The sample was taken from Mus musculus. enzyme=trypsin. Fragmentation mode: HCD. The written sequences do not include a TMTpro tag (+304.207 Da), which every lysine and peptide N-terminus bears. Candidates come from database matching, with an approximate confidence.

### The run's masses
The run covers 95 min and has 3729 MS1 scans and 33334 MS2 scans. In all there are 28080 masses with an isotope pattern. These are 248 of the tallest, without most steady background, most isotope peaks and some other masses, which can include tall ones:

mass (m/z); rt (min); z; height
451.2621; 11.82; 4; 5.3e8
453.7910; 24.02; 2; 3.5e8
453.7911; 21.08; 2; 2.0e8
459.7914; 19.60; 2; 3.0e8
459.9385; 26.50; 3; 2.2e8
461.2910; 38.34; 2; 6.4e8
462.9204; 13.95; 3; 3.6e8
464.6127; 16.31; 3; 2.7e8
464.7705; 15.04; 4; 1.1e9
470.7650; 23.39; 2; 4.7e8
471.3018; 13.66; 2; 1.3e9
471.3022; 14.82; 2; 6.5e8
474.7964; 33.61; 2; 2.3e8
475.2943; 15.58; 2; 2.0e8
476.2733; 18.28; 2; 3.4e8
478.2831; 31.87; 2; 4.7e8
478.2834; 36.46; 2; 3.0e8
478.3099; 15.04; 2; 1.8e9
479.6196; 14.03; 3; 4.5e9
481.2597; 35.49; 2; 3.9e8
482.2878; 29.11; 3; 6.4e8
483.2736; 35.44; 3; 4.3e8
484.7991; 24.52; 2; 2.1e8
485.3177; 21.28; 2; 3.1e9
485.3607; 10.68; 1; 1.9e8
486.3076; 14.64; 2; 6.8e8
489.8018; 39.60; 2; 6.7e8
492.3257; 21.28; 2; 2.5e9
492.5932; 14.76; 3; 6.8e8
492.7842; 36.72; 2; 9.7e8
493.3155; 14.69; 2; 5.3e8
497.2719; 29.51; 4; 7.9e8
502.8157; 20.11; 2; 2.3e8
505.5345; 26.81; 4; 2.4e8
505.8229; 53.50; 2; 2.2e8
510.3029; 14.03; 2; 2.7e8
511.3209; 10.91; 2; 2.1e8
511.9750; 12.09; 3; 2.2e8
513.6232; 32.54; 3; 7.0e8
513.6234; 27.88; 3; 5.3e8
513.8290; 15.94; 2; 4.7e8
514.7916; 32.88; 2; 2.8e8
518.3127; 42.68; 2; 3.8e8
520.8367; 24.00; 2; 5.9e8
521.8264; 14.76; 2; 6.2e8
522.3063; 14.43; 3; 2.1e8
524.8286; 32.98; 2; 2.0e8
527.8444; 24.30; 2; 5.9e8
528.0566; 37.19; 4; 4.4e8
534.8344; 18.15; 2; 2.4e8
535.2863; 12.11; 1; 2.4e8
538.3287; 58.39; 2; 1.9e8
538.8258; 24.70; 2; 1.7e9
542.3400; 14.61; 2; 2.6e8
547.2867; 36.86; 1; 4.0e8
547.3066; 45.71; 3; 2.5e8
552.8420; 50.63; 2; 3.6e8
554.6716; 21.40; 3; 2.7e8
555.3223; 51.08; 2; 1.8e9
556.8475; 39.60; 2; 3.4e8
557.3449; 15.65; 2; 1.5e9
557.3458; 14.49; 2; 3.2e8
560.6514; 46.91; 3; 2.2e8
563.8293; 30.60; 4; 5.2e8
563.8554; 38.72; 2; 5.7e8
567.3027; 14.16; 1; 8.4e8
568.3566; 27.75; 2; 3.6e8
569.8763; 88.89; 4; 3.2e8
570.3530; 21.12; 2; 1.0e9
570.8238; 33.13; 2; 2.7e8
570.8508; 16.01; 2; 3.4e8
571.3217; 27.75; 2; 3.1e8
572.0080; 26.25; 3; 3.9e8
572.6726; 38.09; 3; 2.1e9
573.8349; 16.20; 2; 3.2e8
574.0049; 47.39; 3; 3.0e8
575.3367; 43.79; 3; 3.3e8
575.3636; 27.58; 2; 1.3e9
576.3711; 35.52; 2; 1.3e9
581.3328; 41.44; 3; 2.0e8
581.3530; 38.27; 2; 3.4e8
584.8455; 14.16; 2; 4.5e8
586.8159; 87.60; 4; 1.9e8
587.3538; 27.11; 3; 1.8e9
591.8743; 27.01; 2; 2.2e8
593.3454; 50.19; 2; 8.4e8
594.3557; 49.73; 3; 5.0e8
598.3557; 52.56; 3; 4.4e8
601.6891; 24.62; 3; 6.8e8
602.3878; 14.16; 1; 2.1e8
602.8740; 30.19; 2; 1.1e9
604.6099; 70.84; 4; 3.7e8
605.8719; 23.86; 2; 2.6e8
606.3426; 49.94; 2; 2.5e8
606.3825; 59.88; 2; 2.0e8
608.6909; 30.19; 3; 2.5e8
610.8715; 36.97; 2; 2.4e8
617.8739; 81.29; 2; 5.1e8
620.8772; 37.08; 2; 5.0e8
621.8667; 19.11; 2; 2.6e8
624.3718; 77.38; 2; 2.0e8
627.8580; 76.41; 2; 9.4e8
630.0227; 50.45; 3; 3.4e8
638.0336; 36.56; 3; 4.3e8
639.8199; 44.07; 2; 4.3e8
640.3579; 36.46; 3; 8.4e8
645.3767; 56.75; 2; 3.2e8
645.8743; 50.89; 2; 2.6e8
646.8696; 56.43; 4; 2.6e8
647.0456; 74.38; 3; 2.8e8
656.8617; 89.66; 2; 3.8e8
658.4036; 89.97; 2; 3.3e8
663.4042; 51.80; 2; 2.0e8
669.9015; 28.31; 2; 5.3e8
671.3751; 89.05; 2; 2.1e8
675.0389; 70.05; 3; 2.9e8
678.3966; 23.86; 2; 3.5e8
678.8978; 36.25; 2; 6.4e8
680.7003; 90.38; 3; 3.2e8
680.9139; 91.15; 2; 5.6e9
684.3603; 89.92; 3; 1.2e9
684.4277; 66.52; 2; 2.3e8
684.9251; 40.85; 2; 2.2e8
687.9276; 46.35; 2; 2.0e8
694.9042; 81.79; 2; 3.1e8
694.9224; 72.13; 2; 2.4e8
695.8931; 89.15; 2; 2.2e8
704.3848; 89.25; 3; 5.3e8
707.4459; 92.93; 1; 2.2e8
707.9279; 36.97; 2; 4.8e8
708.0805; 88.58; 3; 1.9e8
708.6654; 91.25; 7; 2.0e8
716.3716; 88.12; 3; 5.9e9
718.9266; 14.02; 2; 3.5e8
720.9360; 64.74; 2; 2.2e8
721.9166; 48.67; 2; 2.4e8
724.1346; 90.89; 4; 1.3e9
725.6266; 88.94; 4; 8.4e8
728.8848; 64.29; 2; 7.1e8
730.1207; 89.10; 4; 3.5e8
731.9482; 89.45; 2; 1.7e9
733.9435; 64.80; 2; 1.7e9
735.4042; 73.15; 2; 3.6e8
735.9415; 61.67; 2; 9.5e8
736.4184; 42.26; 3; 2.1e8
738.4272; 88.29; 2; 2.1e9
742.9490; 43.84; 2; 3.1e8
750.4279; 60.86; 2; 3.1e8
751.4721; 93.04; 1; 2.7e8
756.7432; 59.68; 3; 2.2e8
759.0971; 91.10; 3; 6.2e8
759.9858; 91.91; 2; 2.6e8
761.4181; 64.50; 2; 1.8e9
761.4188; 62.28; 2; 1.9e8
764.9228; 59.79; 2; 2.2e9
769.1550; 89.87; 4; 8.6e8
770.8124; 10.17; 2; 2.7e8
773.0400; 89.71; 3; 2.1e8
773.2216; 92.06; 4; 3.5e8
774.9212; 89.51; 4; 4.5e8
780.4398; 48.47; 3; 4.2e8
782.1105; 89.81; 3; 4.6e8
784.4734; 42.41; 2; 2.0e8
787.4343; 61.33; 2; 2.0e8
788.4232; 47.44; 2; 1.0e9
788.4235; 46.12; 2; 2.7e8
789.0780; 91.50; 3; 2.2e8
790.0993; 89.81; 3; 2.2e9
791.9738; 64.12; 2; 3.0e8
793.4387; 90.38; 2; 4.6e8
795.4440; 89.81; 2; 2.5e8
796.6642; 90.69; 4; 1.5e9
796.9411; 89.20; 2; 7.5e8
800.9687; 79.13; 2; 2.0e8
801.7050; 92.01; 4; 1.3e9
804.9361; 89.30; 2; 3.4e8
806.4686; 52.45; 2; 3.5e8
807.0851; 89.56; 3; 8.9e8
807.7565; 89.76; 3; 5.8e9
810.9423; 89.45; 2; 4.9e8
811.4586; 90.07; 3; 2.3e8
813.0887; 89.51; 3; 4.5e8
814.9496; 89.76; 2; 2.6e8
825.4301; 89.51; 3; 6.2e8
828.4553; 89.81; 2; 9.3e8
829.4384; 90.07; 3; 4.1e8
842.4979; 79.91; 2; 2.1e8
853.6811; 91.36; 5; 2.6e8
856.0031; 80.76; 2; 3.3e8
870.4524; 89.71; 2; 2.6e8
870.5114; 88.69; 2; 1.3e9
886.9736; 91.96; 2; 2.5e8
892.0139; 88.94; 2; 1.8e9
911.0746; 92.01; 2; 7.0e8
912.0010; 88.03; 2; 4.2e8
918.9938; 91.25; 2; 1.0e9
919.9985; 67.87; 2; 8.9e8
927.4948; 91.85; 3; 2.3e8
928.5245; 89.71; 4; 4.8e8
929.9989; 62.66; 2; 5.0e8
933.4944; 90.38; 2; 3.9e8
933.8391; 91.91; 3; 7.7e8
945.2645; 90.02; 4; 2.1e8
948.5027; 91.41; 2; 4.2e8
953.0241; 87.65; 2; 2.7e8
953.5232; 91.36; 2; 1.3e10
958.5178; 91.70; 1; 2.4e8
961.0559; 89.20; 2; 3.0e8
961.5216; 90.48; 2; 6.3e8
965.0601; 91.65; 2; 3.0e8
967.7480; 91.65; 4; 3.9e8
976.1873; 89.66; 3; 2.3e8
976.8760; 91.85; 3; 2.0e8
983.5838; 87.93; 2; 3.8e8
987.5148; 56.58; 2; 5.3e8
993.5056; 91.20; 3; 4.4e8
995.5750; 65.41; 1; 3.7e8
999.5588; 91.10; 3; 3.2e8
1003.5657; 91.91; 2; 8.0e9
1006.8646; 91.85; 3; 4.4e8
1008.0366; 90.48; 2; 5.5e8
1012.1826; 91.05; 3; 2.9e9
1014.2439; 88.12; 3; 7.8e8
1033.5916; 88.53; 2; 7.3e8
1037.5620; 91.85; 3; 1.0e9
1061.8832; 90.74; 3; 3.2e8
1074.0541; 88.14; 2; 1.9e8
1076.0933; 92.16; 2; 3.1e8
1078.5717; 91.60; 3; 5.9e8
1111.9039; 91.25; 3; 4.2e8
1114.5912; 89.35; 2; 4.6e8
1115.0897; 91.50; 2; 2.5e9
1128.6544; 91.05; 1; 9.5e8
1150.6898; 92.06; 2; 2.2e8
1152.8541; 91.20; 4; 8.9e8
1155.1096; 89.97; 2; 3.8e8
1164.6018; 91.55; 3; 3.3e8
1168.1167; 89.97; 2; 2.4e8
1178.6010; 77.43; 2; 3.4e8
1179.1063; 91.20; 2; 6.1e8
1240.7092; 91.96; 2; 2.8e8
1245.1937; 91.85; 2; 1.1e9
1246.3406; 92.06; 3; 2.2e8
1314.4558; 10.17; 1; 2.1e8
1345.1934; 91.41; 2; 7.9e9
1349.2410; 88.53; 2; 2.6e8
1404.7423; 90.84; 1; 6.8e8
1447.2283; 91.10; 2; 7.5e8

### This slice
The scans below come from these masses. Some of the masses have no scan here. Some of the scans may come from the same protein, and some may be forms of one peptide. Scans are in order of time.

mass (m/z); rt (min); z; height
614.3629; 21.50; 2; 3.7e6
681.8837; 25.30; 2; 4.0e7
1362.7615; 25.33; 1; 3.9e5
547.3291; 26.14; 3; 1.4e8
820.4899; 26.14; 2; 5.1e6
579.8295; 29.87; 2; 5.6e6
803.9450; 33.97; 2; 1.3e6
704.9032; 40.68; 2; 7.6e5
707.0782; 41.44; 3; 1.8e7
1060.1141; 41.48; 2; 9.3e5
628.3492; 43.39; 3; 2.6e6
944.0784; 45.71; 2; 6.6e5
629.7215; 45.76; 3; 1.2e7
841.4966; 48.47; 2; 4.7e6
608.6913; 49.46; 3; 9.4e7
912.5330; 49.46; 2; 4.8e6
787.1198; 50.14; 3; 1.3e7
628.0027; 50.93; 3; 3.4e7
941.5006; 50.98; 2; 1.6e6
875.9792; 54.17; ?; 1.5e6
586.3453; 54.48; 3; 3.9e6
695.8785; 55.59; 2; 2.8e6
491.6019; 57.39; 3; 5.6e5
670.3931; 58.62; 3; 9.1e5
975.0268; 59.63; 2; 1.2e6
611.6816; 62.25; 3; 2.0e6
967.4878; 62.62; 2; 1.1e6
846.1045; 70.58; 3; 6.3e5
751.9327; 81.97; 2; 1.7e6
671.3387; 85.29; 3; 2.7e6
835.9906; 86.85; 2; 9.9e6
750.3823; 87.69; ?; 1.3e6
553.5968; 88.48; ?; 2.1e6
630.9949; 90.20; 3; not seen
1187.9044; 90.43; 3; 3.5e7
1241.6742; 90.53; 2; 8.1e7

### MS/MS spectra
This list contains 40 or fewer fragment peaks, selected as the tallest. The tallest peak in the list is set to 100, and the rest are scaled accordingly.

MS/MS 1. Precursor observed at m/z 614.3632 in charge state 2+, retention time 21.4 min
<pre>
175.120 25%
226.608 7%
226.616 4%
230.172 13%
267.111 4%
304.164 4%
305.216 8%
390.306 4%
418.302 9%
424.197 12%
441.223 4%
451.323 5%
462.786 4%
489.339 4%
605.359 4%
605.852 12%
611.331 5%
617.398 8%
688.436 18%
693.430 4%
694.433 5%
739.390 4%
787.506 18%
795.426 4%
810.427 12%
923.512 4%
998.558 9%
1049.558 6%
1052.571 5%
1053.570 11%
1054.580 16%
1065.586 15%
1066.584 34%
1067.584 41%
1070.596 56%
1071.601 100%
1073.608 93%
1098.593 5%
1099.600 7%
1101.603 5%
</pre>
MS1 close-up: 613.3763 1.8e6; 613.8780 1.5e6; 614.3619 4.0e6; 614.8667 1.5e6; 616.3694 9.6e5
Best hit: LAQAVHER (confidence 0.99)
Peak labels:
y1: 175.120
b5: 787.506
b4: 688.436
y3-NH3: 424.197
y7: 810.427
p-NH3²⁺: 605.852
b1: 418.302
b3: 617.398
whole tag: 305.216
y5: 611.331
a1: 390.306
y3: 441.223
b2: 489.339
y2: 304.164
b6²⁺: 462.786
y6: 739.390
p-H2O²⁺: 605.359

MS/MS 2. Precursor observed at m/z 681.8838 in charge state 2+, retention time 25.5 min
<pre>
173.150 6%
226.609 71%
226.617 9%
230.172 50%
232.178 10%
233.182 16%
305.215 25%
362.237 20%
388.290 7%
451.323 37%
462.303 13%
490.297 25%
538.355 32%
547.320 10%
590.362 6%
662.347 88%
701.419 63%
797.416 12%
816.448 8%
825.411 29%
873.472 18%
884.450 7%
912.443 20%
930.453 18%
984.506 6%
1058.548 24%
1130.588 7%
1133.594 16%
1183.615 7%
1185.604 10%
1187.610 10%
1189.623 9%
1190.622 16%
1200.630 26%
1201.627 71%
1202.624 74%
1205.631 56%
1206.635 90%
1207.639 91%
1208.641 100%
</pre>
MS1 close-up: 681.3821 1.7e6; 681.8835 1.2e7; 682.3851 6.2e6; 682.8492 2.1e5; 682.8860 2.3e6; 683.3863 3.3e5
Best hit: GQGDYSK (confidence 0.99)
Peak labels:
b4: 662.347
y3: 701.419
y1: 451.323
y2: 538.355
b5: 825.411
b2: 490.297
whole tag: 305.215
b1: 362.237
b6: 912.443
y5: 873.472
a2: 462.303
a5: 797.416
b3: 547.320
y4: 816.448
a6: 884.450
y6-NH3: 984.506

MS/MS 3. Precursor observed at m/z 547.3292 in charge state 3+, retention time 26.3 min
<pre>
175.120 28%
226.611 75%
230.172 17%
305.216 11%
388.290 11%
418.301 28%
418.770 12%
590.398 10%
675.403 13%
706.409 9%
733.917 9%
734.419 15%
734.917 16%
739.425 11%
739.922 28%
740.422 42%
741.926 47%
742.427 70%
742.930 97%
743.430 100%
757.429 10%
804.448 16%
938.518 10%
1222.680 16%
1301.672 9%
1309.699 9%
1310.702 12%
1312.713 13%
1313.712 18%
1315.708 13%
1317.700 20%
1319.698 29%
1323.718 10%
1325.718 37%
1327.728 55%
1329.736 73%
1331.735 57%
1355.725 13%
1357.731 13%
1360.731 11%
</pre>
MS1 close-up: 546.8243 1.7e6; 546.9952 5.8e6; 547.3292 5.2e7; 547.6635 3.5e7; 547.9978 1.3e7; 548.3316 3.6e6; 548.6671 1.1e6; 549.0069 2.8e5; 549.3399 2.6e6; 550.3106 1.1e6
Best hit: IEQETQKR (confidence 0.90)
Peak labels:
y1: 175.120
b1: 418.301
b4: 804.448
y7: 1222.680
b3: 675.403
y4²⁺: 418.770
whole tag: 305.216
y2-NH3: 590.398

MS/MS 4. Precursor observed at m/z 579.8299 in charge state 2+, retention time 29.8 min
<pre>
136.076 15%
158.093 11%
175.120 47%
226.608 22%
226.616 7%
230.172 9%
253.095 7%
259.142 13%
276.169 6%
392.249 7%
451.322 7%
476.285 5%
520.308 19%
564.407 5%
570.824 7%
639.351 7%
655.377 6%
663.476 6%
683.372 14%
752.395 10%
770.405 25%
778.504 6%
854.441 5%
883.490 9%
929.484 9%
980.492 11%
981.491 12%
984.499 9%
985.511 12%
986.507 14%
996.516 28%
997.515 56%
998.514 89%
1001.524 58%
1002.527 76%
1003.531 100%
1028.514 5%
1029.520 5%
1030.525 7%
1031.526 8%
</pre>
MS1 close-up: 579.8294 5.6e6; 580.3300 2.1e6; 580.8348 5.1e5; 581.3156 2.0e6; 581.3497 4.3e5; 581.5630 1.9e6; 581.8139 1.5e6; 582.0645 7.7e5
Best hit: SQYSLTR (confidence 0.99)
Peak labels:
y1: 175.120
b4: 770.405
b2: 520.308
imm. Y: 136.076
b3: 683.372
y2-NH3: 259.142
y1-NH3: 158.093
b4-H2O: 752.395
b5: 883.490
y5: 639.351
p-H2O²⁺: 570.824
b1: 392.249
a3: 655.377
y2: 276.169
y4: 476.285

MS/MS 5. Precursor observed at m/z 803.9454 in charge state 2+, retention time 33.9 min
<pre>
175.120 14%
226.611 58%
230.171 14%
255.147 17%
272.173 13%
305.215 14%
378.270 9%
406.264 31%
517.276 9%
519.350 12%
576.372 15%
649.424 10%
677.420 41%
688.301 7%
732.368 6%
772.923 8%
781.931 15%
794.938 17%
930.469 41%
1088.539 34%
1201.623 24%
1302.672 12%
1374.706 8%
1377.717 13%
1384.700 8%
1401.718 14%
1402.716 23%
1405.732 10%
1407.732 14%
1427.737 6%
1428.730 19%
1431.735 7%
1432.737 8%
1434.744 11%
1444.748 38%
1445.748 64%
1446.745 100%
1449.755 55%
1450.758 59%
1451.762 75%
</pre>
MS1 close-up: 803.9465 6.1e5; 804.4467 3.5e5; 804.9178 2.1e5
Best hit: TLGTPTQSGSTPR (confidence 0.99)
Peak labels:
y9: 930.469
b4: 677.420
y11: 1088.539
b1: 406.264
y12: 1201.623
y2-NH3: 255.147
p-H2O²⁺: 794.938
b3: 576.372
whole tag: 305.215
y1: 175.120
y2: 272.173
b2: 519.350
a4: 649.424
y5: 517.276
a1: 378.270
y7: 732.368

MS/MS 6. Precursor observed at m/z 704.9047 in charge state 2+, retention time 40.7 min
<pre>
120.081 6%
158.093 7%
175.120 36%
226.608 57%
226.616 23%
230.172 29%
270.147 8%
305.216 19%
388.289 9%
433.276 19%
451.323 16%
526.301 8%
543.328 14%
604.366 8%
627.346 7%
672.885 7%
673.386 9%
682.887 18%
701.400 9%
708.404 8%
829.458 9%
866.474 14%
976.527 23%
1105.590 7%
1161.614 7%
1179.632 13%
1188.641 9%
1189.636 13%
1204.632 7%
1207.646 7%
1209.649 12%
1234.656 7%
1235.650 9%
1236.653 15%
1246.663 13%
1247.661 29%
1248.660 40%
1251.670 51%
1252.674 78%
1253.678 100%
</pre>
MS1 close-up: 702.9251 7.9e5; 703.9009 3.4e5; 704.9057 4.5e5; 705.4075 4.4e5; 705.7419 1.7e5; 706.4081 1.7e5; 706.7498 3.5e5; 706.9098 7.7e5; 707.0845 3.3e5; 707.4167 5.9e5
Best hit: QFQSAPATVR (confidence 0.99)
Peak labels:
y1: 175.120
y9: 976.527
b1: 433.276
whole tag: 305.216
y5: 543.328
b5: 866.474
y7: 701.400
y8: 829.458
b3: 708.404
y5-NH3: 526.301
int. PAT: 270.147
y1-NH3: 158.093
imm. F: 120.081

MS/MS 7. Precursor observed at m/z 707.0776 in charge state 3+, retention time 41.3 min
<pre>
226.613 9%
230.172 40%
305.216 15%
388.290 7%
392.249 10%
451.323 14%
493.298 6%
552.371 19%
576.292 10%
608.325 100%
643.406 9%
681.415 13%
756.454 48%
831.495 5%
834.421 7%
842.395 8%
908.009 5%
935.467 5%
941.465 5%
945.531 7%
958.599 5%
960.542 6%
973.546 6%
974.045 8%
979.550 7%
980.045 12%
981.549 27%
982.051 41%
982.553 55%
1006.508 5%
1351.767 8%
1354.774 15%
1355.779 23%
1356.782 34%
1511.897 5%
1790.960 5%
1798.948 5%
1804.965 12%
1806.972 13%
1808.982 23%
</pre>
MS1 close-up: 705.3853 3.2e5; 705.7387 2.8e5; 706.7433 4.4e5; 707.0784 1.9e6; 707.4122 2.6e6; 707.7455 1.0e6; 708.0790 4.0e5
Best hit: STDPETAKETK (confidence 0.99)
Peak labels:
b3: 608.325
y8²⁺: 756.454
y2: 552.371
whole tag: 305.216
y1: 451.323
y3: 681.415
b1: 392.249
y6²⁺: 643.406
b5: 834.421
int. PETAKE: 960.542
b2: 493.298
int. PETAK: 831.495
b7: 1006.508
y8: 1511.897
b6: 935.467

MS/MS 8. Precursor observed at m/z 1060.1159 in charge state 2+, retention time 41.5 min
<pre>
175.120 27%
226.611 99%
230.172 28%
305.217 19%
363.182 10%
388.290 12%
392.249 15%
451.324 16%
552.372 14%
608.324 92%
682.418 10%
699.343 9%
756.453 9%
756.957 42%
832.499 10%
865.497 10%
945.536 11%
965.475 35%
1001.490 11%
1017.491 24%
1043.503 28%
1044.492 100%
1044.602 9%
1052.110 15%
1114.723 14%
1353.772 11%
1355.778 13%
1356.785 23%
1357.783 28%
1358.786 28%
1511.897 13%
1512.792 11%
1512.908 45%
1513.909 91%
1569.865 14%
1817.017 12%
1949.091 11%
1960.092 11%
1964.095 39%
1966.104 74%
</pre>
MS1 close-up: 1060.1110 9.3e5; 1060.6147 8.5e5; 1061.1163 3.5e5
The same neutral mass as scan 7, at another charge and at about the same time. Recurring here: that scan's b1, b3, y1, y2, y8 and y8²⁺.
Best hit: STDPETAKETK (confidence 0.90)
Peak labels:
b3: 608.324
whole tag: 305.217
y1: 451.324
b1: 392.249
y2: 552.372
y8: 1511.897
y8²⁺: 756.453

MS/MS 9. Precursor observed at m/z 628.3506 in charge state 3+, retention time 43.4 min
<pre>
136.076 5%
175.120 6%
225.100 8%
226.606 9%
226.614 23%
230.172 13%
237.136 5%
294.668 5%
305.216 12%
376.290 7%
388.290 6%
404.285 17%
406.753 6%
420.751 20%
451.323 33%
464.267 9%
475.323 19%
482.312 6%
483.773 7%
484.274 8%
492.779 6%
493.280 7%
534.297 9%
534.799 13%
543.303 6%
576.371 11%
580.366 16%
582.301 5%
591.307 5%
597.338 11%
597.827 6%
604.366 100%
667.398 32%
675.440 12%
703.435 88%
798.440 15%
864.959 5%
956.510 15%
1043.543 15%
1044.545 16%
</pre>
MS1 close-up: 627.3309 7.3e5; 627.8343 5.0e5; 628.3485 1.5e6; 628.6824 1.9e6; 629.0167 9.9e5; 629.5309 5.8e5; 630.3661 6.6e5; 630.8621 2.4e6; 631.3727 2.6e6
Best hit: VAEVHSGTMSEK (confidence 0.99)
Peak labels:
b3: 604.366
b4: 703.435
y1: 451.323
y3: 667.398
b5²⁺: 420.751
b2: 475.323
b1: 404.285
y7 iso1: 1044.545
y2: 580.366
y4: 798.440
y7: 1043.543
y6: 956.510
whole tag: 305.216
a4: 675.440
a3: 576.371
b6²⁺: 464.267
b8-H2O²⁺: 534.297
b7-H2O²⁺ iso1: 484.274
int. HS: 225.100
b7-H2O²⁺: 483.773
a1: 376.290
b7²⁺ iso1: 493.280
b8²⁺: 543.303
b7²⁺: 492.779
int. VH: 237.136

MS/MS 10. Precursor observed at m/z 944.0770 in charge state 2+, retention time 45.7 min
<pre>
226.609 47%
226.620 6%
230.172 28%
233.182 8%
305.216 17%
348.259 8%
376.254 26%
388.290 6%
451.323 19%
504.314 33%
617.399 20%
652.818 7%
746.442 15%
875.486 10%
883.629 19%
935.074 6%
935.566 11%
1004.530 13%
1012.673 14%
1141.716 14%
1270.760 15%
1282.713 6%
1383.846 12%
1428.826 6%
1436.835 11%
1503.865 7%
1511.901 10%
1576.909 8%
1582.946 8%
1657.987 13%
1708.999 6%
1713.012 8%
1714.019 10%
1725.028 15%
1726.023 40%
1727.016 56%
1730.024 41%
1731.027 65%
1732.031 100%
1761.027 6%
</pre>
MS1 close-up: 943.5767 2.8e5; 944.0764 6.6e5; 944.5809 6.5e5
Best hit: AQLEEEKK (confidence 0.90); or AQIEEEKK (confidence 0.10)
Peak labels (first sequence):
b2: 504.314
b1: 376.254
b3: 617.399
y2: 883.629
y1: 451.323
whole tag: 305.216
y5: 1270.760
b4: 746.442
y3: 1012.673
y4: 1141.716
b6: 1004.530
y6: 1383.846
b7: 1436.835
p-NH3²⁺: 935.566
b5: 875.486
y7: 1511.901
a1: 348.259
p-H2O²⁺: 935.074

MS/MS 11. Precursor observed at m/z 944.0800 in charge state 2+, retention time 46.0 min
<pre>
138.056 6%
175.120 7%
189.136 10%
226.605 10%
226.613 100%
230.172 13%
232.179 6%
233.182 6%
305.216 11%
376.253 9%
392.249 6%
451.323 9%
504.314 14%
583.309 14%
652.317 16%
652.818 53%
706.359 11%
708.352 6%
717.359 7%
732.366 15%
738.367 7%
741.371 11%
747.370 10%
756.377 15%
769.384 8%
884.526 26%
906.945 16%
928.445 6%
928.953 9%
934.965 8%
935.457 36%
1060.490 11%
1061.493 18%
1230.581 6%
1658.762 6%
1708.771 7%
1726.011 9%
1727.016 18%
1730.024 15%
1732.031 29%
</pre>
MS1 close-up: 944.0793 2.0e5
Same precursor as scan 10 and at about the same time. The peaks in common include scan 10's b1, b2 and y1.
Best hit: AQLEEEKK (confidence 0.80); or AQIEEEKK (confidence 0.10)
Peak labels (first sequence):
b2: 504.314
whole tag: 305.216
b1: 376.253
y1: 451.323

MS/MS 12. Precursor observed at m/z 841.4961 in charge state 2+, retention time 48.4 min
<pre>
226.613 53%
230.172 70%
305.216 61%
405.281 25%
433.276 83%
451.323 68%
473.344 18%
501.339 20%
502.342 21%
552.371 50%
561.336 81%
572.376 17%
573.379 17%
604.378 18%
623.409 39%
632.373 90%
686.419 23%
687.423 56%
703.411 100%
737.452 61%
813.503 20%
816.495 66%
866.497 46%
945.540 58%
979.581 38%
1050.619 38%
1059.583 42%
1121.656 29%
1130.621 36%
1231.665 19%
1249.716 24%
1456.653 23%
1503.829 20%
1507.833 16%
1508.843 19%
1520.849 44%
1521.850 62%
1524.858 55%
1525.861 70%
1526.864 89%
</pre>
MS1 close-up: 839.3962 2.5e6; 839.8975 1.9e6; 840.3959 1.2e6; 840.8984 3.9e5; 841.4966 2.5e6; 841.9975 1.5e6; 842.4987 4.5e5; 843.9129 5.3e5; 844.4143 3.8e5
Best hit: QQAALENATK (confidence 0.99)
Peak labels:
b4: 703.411
b3: 632.373
b1: 433.276
b2: 561.336
y1: 451.323
b5: 816.495
y4: 737.452
whole tag: 305.216
b6: 945.540
y2: 552.371
y5: 866.497
b7: 1059.583
y3: 623.409
y7: 1050.619
y6: 979.581
b8: 1130.621
y8: 1121.656
a1: 405.281
y9: 1249.716
b9: 1231.665
a3: 604.378

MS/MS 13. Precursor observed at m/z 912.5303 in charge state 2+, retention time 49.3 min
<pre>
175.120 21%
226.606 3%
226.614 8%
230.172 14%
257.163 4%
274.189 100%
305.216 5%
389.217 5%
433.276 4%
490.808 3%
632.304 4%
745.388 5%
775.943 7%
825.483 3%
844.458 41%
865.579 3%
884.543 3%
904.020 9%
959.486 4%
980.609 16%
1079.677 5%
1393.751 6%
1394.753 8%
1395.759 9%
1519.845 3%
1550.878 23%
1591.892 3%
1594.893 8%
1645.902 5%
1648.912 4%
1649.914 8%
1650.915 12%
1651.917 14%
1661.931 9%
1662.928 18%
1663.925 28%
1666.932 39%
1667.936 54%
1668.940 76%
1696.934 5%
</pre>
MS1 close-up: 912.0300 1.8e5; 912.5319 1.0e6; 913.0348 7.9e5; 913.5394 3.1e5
Best hit: QKDVLNEDVR (confidence 0.99)
Peak labels:
y2: 274.189
y7: 844.458
b8: 1550.878
y1: 175.120
b3: 980.609
p-NH3²⁺: 904.020
b8²⁺: 775.943
y6: 745.388
whole tag: 305.216
y3: 389.217
b4: 1079.677
y5: 632.304
y2-NH3: 257.163
b1: 433.276
y8: 959.486
b2: 865.579
b9²⁺: 825.483

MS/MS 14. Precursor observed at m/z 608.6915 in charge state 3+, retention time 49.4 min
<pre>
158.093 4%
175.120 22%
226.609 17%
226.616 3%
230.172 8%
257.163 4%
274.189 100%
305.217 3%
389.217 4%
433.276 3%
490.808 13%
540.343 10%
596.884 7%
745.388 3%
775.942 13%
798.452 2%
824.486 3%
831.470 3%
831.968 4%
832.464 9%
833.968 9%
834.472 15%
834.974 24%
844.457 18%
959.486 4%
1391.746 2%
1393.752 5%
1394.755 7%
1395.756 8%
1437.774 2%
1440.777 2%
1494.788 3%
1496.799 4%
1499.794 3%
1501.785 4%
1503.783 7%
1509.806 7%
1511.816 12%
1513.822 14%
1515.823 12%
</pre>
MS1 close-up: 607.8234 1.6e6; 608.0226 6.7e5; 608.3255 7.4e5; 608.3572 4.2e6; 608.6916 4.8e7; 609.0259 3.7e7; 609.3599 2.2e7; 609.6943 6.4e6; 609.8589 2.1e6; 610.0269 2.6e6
The same neutral mass as scan 13, in a different charge state and at about the same time. Shared peaks include that scan's b1, b8²⁺, y1, y2, y3, y6, y7 and y8.
Best hit: QKDVLNEDVR (confidence 0.99)
Peak labels:
y2: 274.189
y1: 175.120
y7: 844.457
b8²⁺: 775.942
b3²⁺: 490.808
b4²⁺: 540.343
b5²⁺: 596.884
y8: 959.486
y1-NH3: 158.093
y2-NH3: 257.163
y3: 389.217
b1: 433.276
y6: 745.388
whole tag: 305.217

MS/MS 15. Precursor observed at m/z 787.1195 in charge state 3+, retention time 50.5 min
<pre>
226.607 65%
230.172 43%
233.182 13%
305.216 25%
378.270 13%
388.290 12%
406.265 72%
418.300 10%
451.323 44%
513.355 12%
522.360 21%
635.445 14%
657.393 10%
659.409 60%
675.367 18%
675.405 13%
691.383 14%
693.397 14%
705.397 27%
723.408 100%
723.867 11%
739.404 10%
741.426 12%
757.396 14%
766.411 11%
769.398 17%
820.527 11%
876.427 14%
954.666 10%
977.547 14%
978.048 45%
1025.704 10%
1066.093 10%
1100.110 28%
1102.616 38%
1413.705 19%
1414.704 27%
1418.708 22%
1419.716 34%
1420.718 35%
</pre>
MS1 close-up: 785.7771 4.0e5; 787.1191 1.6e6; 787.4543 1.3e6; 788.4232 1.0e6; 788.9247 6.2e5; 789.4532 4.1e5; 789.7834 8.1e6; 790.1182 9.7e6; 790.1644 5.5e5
Best hit: TPGDTEGATAEAAKK (confidence 0.90)
Peak labels:
b1: 406.265
y1: 451.323
whole tag: 305.216
b4: 675.367
y14²⁺: 977.547
a1: 378.270
y4²⁺: 513.355
y3: 954.666
y4: 1025.704

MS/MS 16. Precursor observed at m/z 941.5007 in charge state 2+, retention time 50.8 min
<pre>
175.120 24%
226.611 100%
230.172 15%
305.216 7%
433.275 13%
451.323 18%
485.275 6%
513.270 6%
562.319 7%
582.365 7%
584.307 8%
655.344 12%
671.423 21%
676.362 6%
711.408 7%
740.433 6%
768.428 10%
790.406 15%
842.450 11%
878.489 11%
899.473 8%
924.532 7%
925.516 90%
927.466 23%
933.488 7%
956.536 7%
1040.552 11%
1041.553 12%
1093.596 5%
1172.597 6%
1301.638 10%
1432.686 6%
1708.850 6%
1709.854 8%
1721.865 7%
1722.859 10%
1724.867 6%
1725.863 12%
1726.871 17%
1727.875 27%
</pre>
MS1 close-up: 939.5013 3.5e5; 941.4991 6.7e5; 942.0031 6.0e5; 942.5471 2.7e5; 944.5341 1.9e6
Best hit: QENNHLMEMK (confidence 0.99)
Peak labels:
b5: 927.466
y1: 451.323
b4: 790.406
b1: 433.275
b6 iso1: 1041.553
y4: 842.450
b6: 1040.552
a5: 899.473
b2: 562.319
y3: 711.408
y2: 582.365
whole tag: 305.216
b3: 676.362
y9-NH3: 1432.686

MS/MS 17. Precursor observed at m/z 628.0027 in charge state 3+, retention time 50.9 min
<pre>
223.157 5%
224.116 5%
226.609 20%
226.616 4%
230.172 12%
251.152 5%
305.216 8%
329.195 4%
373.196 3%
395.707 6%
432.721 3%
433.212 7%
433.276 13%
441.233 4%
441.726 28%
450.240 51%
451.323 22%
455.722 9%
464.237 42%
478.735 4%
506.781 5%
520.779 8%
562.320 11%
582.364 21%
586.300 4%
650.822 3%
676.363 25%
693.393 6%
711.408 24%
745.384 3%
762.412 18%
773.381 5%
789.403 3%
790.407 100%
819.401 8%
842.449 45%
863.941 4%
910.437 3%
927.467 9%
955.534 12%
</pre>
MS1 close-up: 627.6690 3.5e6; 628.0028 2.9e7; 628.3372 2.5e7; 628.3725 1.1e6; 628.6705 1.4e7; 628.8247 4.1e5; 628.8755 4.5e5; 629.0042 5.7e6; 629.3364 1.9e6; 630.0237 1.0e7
The same neutral mass as scan 16, in a different charge state and at about the same time. Recurring here: that scan's b2, b3, b4, b5, y1, y2, y3 and y4.
Best hit: QENNHLMEMK (confidence 0.99)
Peak labels:
b4: 790.407
y4: 842.449
b5²⁺: 464.237
b3: 676.363
y3: 711.408
y1: 451.323
y2: 582.364
a4: 762.412
b1: 433.276
y5: 955.534
b2: 562.320
b5-NH3²⁺: 455.722
b5: 927.467
b6²⁺: 520.779
whole tag: 305.216
y3-H2O: 693.393
b4-NH3: 773.381
int. HL: 251.152
int. HL-CO: 223.157
b7²⁺: 586.300
b5-NH3: 910.437
b8²⁺: 650.822

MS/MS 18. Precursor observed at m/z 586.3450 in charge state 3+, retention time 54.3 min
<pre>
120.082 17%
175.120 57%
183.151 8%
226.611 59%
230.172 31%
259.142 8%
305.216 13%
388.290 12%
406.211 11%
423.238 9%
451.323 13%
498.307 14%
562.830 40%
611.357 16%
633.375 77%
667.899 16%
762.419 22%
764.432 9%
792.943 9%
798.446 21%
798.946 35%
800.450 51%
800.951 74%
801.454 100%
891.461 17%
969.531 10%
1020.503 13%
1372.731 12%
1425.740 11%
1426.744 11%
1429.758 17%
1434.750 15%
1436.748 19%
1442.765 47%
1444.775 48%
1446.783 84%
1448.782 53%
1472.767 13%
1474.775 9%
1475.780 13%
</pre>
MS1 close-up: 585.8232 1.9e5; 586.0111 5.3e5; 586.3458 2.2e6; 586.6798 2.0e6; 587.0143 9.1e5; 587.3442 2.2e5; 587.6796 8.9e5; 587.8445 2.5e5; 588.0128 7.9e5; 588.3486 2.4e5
Best hit: KEEEPIFTR (confidence 0.99)
Peak labels:
y5: 633.375
y1: 175.120
b4²⁺: 562.830
y6: 762.419
imm. F: 120.082
y7: 891.461
b5²⁺: 611.357
b6²⁺: 667.899
b3²⁺: 498.307
whole tag: 305.216
y8: 1020.503
y3-NH3: 406.211
y3: 423.238
y2-NH3: 259.142

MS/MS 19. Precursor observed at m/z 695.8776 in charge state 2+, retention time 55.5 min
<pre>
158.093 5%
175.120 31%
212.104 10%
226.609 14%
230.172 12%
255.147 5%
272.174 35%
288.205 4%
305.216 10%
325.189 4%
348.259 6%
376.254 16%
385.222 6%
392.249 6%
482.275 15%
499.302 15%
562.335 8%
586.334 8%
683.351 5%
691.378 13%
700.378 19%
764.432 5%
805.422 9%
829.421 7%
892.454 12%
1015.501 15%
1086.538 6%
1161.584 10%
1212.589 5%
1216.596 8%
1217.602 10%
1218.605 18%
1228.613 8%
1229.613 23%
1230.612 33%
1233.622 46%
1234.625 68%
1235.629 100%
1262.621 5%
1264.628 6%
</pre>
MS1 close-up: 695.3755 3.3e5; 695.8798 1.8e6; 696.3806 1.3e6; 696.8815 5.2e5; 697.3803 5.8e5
Best hit: AWENSPNLR (confidence 0.99)
Peak labels:
y1: 175.120
y6: 700.378
b1: 376.254
y4-NH3: 482.275
y4: 499.302
y8: 1015.501
b3: 691.378
b5: 892.454
whole tag: 305.216
b4: 805.422
b2: 562.335
y5: 586.334
y7: 829.421
a1: 348.259
y3-NH3: 385.222
y6-NH3: 683.351
y1-NH3: 158.093
y2: 288.205
int. PNL: 325.189

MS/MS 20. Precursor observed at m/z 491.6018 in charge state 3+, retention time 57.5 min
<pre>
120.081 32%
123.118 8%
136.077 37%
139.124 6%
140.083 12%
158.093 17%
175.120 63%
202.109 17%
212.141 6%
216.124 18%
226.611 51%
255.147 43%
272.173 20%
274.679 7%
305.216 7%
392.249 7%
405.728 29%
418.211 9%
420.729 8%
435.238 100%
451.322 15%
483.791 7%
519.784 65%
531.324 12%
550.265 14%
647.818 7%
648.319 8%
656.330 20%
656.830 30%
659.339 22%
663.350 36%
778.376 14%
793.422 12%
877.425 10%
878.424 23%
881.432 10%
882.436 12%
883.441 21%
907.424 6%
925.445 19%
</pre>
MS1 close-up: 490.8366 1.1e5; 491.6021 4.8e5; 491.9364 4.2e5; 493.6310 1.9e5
Best hit: SRFDLDYPR (confidence 0.99)
Peak labels:
y3: 435.238
b6²⁺: 519.784
y1: 175.120
y2-NH3: 255.147
imm. Y: 136.077
y5: 663.350
imm. F: 120.081
b4²⁺: 405.728
y2: 272.173
y7: 925.445
y1-NH3: 158.093
y6: 778.376
y4: 550.265
b2-NH3: 531.324
b4-NH3: 793.422
y3-NH3: 418.211
b1: 392.249
whole tag: 305.216
b2²⁺: 274.679

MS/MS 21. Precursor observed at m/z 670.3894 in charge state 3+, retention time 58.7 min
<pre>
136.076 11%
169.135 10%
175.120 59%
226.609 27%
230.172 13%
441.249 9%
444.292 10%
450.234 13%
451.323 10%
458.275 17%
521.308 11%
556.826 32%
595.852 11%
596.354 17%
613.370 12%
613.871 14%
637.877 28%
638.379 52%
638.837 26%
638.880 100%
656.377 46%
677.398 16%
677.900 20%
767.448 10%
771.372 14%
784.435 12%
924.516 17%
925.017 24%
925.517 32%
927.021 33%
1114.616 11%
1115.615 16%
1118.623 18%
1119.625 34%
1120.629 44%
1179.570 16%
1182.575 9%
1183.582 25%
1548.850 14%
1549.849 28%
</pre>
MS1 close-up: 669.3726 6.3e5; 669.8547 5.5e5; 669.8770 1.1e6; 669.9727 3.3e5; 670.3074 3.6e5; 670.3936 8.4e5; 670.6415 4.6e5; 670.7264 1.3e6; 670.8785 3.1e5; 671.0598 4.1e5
Best hit: RPPEVASAIQPTPVSR (confidence 0.90)
Peak labels:
y1: 175.120
y6: 656.377
b8²⁺: 556.826
b10²⁺ iso1: 677.900
y4: 458.275
b10²⁺: 677.398
y15: 1548.850
b9²⁺ iso1: 613.871
y7: 784.435
b9²⁺: 613.370
b7²⁺: 521.308
b4-NH3: 767.448
y4-NH3: 441.249

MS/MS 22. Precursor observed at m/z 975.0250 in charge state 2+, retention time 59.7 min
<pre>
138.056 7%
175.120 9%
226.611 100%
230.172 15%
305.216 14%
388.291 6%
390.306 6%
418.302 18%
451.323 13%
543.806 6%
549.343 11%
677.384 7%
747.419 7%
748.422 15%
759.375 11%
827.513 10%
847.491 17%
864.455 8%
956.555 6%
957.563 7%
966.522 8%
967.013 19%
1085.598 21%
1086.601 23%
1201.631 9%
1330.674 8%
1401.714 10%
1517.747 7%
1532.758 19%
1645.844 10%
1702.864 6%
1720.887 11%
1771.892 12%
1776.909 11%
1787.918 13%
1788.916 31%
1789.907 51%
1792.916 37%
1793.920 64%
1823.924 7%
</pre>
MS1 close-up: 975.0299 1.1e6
Best hit: LMAEDEEGYRK (confidence 0.90)
Peak labels:
y6 iso1: 1086.601
y6: 1085.598
b1: 418.302
whole tag: 305.216
y1: 451.323
b2: 549.343
y4: 827.513
b5: 864.455
y5: 956.555
a1: 390.306

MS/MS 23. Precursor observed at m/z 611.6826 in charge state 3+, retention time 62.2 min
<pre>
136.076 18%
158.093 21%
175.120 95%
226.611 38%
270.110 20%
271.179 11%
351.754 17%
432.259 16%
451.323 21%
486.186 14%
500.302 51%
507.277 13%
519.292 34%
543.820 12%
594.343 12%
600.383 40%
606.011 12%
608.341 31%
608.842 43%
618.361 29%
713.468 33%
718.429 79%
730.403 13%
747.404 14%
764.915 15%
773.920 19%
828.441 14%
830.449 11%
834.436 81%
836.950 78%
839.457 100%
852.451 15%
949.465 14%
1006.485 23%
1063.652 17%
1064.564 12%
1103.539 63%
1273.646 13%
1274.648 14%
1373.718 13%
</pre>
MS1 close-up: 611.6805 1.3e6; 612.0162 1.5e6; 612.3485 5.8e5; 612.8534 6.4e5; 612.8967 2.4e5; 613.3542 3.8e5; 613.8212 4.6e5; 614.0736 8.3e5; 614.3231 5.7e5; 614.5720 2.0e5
Best hit: RVGLPGDSEVSGSLR (confidence 0.99)
Peak labels:
y1: 175.120
y8: 834.436
y11: 1103.539
b7²⁺: 500.302
b9²⁺ iso1: 608.842
b3-NH3: 600.383
y5: 519.292
b4-NH3: 713.468
b9²⁺: 608.341
y6: 618.361
y10: 1006.485
y1-NH3: 158.093
int. PGD: 270.110
y4: 432.259
int. PGDSE: 486.186
y7: 747.404
y9: 949.465
y13 iso1: 1274.648
y13: 1273.646
p-NH3³⁺: 606.011
b8²⁺: 543.820
y2-NH3: 271.179

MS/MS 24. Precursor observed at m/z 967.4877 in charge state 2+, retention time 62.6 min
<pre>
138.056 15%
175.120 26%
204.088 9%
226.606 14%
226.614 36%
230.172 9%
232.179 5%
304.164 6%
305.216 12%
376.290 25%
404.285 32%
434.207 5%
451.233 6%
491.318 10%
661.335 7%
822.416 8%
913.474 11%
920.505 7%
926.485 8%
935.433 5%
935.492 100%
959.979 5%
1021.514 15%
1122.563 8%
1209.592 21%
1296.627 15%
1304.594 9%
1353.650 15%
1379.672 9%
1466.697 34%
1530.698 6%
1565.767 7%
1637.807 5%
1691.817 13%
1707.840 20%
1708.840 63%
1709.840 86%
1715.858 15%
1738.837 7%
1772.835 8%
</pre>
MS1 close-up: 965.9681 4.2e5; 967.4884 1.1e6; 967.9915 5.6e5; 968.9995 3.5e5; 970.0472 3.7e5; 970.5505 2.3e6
Best hit: VSM(+15.99)SSTAQGSNIFER (confidence 0.99)
Peak labels:
p-CH4SO²⁺: 935.492
y14-CH4SO: 1466.697
b1: 404.285
y1: 175.120
a1: 376.290
y11: 1209.592
y9: 1021.514
y12: 1296.627
whole tag: 305.216
b6: 913.474
b2: 491.318
y13-CH4SO: 1379.672
y7: 822.416
y10: 1122.563
y5-NH3: 661.335
b7-CH4SO: 920.505
y14: 1530.698
y2: 304.164
y3: 451.233
y3-NH3: 434.207

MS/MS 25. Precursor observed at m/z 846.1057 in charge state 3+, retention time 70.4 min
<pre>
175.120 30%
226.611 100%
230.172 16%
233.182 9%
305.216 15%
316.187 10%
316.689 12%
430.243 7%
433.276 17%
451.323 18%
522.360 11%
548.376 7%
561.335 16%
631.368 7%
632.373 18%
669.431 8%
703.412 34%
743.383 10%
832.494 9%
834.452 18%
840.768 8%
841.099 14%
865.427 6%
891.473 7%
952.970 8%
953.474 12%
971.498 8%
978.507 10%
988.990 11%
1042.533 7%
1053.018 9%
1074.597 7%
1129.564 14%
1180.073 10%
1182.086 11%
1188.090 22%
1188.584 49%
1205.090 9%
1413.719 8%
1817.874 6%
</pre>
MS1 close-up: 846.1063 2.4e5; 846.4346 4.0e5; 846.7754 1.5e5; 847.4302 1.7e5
Best hit: QQAAMGSQGNLSAEVEQATRR (confidence 0.99)
Peak labels:
b4: 703.412
y1: 175.120
b3: 632.373
b5: 834.452
b1: 433.276
b2: 561.335
whole tag: 305.216
y10-NH3: 1129.564
y18²⁺ iso1: 953.474
y5²⁺: 316.187
b7: 978.507
y6-NH3: 743.383
y13-NH3: 1413.719
y8-NH3: 971.498
y18²⁺: 952.970
b6: 891.473
y9-NH3: 1042.533
y5: 631.368
y7²⁺: 430.243

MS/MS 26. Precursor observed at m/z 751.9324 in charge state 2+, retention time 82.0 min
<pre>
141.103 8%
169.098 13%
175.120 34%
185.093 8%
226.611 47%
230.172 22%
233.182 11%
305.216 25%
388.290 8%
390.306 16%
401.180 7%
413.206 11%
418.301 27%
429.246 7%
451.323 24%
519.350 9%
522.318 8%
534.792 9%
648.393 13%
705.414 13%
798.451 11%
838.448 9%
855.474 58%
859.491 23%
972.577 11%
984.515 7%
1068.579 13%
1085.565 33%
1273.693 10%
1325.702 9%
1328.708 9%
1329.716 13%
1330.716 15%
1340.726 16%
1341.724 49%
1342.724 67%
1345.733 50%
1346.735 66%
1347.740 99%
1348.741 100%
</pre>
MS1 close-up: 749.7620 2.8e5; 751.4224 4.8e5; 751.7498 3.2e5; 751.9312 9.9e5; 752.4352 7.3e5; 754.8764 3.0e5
Best hit: ITEGPGLLNER (confidence 0.99)
Peak labels:
y8: 855.474
y1: 175.120
y10: 1085.565
b1: 418.301
whole tag: 305.216
b6: 859.491
a1: 390.306
b3: 648.393
b4: 705.414
b7: 972.577
y7: 798.451
b2: 519.350
y8-NH3: 838.448
y9: 984.515
y3-NH3: 401.180

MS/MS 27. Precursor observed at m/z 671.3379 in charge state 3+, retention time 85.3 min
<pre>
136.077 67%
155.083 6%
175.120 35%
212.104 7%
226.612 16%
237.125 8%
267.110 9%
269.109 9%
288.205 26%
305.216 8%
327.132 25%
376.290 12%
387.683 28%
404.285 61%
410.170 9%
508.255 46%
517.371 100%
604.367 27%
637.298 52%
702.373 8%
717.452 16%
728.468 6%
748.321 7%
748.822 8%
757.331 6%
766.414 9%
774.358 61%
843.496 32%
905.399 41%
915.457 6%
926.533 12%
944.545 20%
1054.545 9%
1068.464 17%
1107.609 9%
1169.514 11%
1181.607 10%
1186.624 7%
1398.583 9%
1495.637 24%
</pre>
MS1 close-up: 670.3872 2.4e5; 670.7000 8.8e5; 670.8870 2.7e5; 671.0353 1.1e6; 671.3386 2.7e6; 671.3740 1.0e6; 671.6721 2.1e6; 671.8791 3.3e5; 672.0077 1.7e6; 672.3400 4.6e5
Best hit: VLPGGDTYMHEGFER (confidence 0.99)
Peak labels:
b2: 517.371
imm. Y: 136.077
b1: 404.285
y6: 774.358
y5: 637.298
y4: 508.255
y7: 905.399
y1: 175.120
b6: 843.496
y6²⁺: 387.683
int. PGGD: 327.132
y13: 1495.637
b7: 944.545
y8: 1068.464
b7-H2O: 926.533
a1: 376.290
y9: 1169.514
y12: 1398.583
b8: 1107.609
int. HE: 267.110
int. MH: 269.109
y13²⁺ iso1: 748.822
whole tag: 305.216
int. PGG: 212.104
y13²⁺: 748.321
int. PG: 155.083
y6-NH3: 757.331
b5: 728.468

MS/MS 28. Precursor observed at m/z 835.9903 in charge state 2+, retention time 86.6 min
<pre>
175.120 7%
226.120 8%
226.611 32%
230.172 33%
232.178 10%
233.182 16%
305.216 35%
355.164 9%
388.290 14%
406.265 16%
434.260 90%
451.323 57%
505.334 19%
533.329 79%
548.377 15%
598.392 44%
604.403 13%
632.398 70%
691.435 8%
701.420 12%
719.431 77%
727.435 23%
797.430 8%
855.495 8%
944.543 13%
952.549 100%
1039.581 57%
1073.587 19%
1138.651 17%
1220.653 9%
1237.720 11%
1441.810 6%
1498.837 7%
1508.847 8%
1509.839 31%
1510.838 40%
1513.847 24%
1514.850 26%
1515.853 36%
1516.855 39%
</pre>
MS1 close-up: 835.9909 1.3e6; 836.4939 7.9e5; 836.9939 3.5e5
Best hit: EVVSPQEFK (confidence 0.99)
Peak labels:
y5: 952.549
b1: 434.260
b2: 533.329
b4: 719.431
b3: 632.398
y1: 451.323
y6: 1039.581
y2: 598.392
whole tag: 305.216
y3: 727.435
b7: 1073.587
a2: 505.334
y7: 1138.651
a1: 406.265
a3: 604.403
b6: 944.543
b4-H2O: 701.420
y8: 1237.720
b8: 1220.653
int. PQE: 355.164
int. PQ: 226.120
a4: 691.435
y4: 855.495

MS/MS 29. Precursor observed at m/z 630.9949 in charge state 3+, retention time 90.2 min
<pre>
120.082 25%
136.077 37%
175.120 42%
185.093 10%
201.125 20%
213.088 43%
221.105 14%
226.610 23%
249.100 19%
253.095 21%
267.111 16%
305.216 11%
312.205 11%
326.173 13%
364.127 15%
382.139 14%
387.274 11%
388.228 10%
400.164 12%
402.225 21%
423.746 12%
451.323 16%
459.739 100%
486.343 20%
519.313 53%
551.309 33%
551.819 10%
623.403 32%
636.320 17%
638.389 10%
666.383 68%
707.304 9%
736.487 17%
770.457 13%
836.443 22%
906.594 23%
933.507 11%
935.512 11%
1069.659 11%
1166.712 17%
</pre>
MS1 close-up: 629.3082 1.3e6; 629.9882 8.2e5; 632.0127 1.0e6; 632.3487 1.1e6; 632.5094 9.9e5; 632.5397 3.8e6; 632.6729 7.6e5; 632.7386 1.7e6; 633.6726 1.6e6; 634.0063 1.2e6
Best hit: unassigned

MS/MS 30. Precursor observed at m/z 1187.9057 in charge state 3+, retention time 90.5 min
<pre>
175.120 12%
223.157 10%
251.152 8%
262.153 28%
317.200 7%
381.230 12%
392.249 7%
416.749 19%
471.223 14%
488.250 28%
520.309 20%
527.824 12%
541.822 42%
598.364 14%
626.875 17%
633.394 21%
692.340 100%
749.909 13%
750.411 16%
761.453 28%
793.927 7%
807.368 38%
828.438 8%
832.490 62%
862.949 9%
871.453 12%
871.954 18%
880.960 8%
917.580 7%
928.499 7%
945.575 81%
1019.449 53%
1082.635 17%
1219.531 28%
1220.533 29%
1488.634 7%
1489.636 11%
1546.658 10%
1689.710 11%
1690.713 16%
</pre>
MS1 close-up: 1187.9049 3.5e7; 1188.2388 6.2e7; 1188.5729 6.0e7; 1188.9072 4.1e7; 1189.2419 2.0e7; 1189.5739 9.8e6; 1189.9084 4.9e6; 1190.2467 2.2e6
Best hit: SQLQALHIGMDSSSIGSGPGDAEPDDGFPESR (confidence 0.99)
Peak labels:
y6: 692.340
b6: 945.575
b5: 832.490
y9: 1019.449
b7²⁺: 541.822
y7: 807.368
y11 iso1: 1220.533
y11: 1219.531
b4: 761.453
y2: 262.153
y4: 488.250
b3: 633.394
b2: 520.309
b14-H2O²⁺ iso1: 871.954
b7: 1082.635
b9²⁺: 626.875
b11²⁺ iso1: 750.411
y17 iso1: 1690.713
y4-NH3: 471.223
b8²⁺: 598.364
b11²⁺: 749.909
b14-H2O²⁺: 871.453
y1: 175.120
y17: 1689.710
y14 iso1: 1489.636
int. LH-CO: 223.157
int. LH: 251.152
b1: 392.249
y14: 1488.634
a6: 917.580

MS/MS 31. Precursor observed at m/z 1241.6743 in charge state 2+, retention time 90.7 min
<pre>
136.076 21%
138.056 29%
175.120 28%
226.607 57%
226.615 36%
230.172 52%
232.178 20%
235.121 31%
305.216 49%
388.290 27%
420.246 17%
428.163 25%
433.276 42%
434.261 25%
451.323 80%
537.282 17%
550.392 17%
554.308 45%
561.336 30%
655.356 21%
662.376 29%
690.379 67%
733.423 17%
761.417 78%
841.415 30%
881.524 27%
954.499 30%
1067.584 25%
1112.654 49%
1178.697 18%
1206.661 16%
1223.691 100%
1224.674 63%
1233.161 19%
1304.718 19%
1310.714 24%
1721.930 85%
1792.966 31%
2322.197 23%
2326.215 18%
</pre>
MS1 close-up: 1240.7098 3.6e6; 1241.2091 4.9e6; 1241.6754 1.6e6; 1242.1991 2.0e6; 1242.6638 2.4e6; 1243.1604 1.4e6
Best hit: QQEAPSNLSVNELLTPQGPR (confidence 0.99)
Peak labels:
y11: 1223.691
y16: 1721.930
b4: 761.417
b3: 690.379
whole tag: 305.216
y5: 554.308
b1: 433.276
y17: 1792.966
b2: 561.336
y1: 175.120
y8: 881.524
y12: 1310.714
y6: 655.356
p-NH3²⁺: 1233.161
a4: 733.423
y5-NH3: 537.282
y11-NH3: 1206.661

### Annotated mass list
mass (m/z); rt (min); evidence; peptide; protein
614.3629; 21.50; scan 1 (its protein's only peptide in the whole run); LAQAVHER; Acot2 (rests on one peptide)
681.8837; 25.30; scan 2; GQGDYSK; Ncam2
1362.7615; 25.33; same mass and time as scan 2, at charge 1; GQGDYSK; Ncam2
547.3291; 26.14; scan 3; IEQETQKR; Rock2
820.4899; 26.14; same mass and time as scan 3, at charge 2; IEQETQKR; Rock2
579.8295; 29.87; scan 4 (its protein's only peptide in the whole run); SQYSLTR; Ube2q1 (rests on one peptide)
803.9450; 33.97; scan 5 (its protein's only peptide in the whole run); TLGTPTQSGSTPR; Nup35 (rests on one peptide)
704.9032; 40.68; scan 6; QFQSAPATVR; Prrc2c
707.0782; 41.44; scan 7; STDPETAKETK; Prrc2c
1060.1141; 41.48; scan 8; STDPETAKETK; Prrc2c
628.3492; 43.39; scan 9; VAEVHSGTMSEK; Akap9
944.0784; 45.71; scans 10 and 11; AQLEEEKK; Cttnbp2 (or a close relative)
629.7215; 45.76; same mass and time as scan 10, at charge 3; AQLEEEKK; Cttnbp2 (or a close relative)
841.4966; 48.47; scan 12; QQAALENATK; Exosc10
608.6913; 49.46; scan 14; QKDVLNEDVR; Rock2
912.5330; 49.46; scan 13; QKDVLNEDVR; Rock2
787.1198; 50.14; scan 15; TPGDTEGATAEAAKK; Cttnbp2
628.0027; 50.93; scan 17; QENNHLMEMK; Rock2
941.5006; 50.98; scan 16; QENNHLMEMK; Rock2
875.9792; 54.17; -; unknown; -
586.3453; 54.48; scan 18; KEEEPIFTR; Prrc2c
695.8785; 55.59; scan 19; AWENSPNLR; Prrc2c
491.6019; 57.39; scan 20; SRFDLDYPR; Akap9
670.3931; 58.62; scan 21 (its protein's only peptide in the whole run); RPPEVASAIQPTPVSR; Il16 (rests on one peptide)
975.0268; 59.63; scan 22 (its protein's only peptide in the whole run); LMAEDEEGYRK; Smarca2 (or a close relative) (rests on one peptide)
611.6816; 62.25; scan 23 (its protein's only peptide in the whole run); RVGLPGDSEVSGSLR; Ccp110 (rests on one peptide)
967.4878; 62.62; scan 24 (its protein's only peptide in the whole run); VSM(+15.99)SSTAQGSNIFER; Sdc4 (rests on one peptide)
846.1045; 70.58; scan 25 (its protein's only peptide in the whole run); QQAAMGSQGNLSAEVEQATRR; Atp6v1g2 (rests on one peptide)
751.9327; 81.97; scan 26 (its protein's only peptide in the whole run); ITEGPGLLNER; Pamr1 (rests on one peptide)
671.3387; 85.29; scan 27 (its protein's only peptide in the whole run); VLPGGDTYMHEGFER; Antxr1 (rests on one peptide)
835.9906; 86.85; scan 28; EVVSPQEFK; Ncam2
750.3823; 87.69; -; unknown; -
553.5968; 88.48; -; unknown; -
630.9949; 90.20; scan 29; unknown; -
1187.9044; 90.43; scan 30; SQLQALHIGMDSSSIGSGPGDAEPDDGFPESR; Rock2
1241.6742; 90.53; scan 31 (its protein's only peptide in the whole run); QQEAPSNLSVNELLTPQGPR; Araf (rests on one peptide)

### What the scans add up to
- Scans 2 and 28: 2 peptides of Neural cell adhesion molecule 2 (Ncam2, O35136). These scans cover residues 119-127 and 576-582 of its 837 residues.
- Scans 3, 13, 14, 16, 17 and 30: 4 peptides of Rho-associated protein kinase 2 (Rock2, P70336). These scans cover residues 781-790, 796-803, 829-838 and 1121-1152 of its 1388 residues.
- Scans 6, 7, 8, 18 and 19: 4 peptides of Protein PRRC2C (Prrc2c, Q3TLH4). These scans cover residues 599-607, 2101-2111, 2208-2216 and 2662-2671 of its 2846 residues.
- Scans 9 and 20: 2 peptides of A-kinase anchor protein 9 (Akap9, Q70FJ1). These scans cover residues 2570-2581 and 3723-3731 of its 3797 residues.
- Scans 10, 11 and 15: 2 peptides of Cortactin-binding protein 2 (Cttnbp2, B9EJA2). These scans cover residues 15-29 and 196-203 of its 1648 residues. 1 of the peptides could also come from a close relative.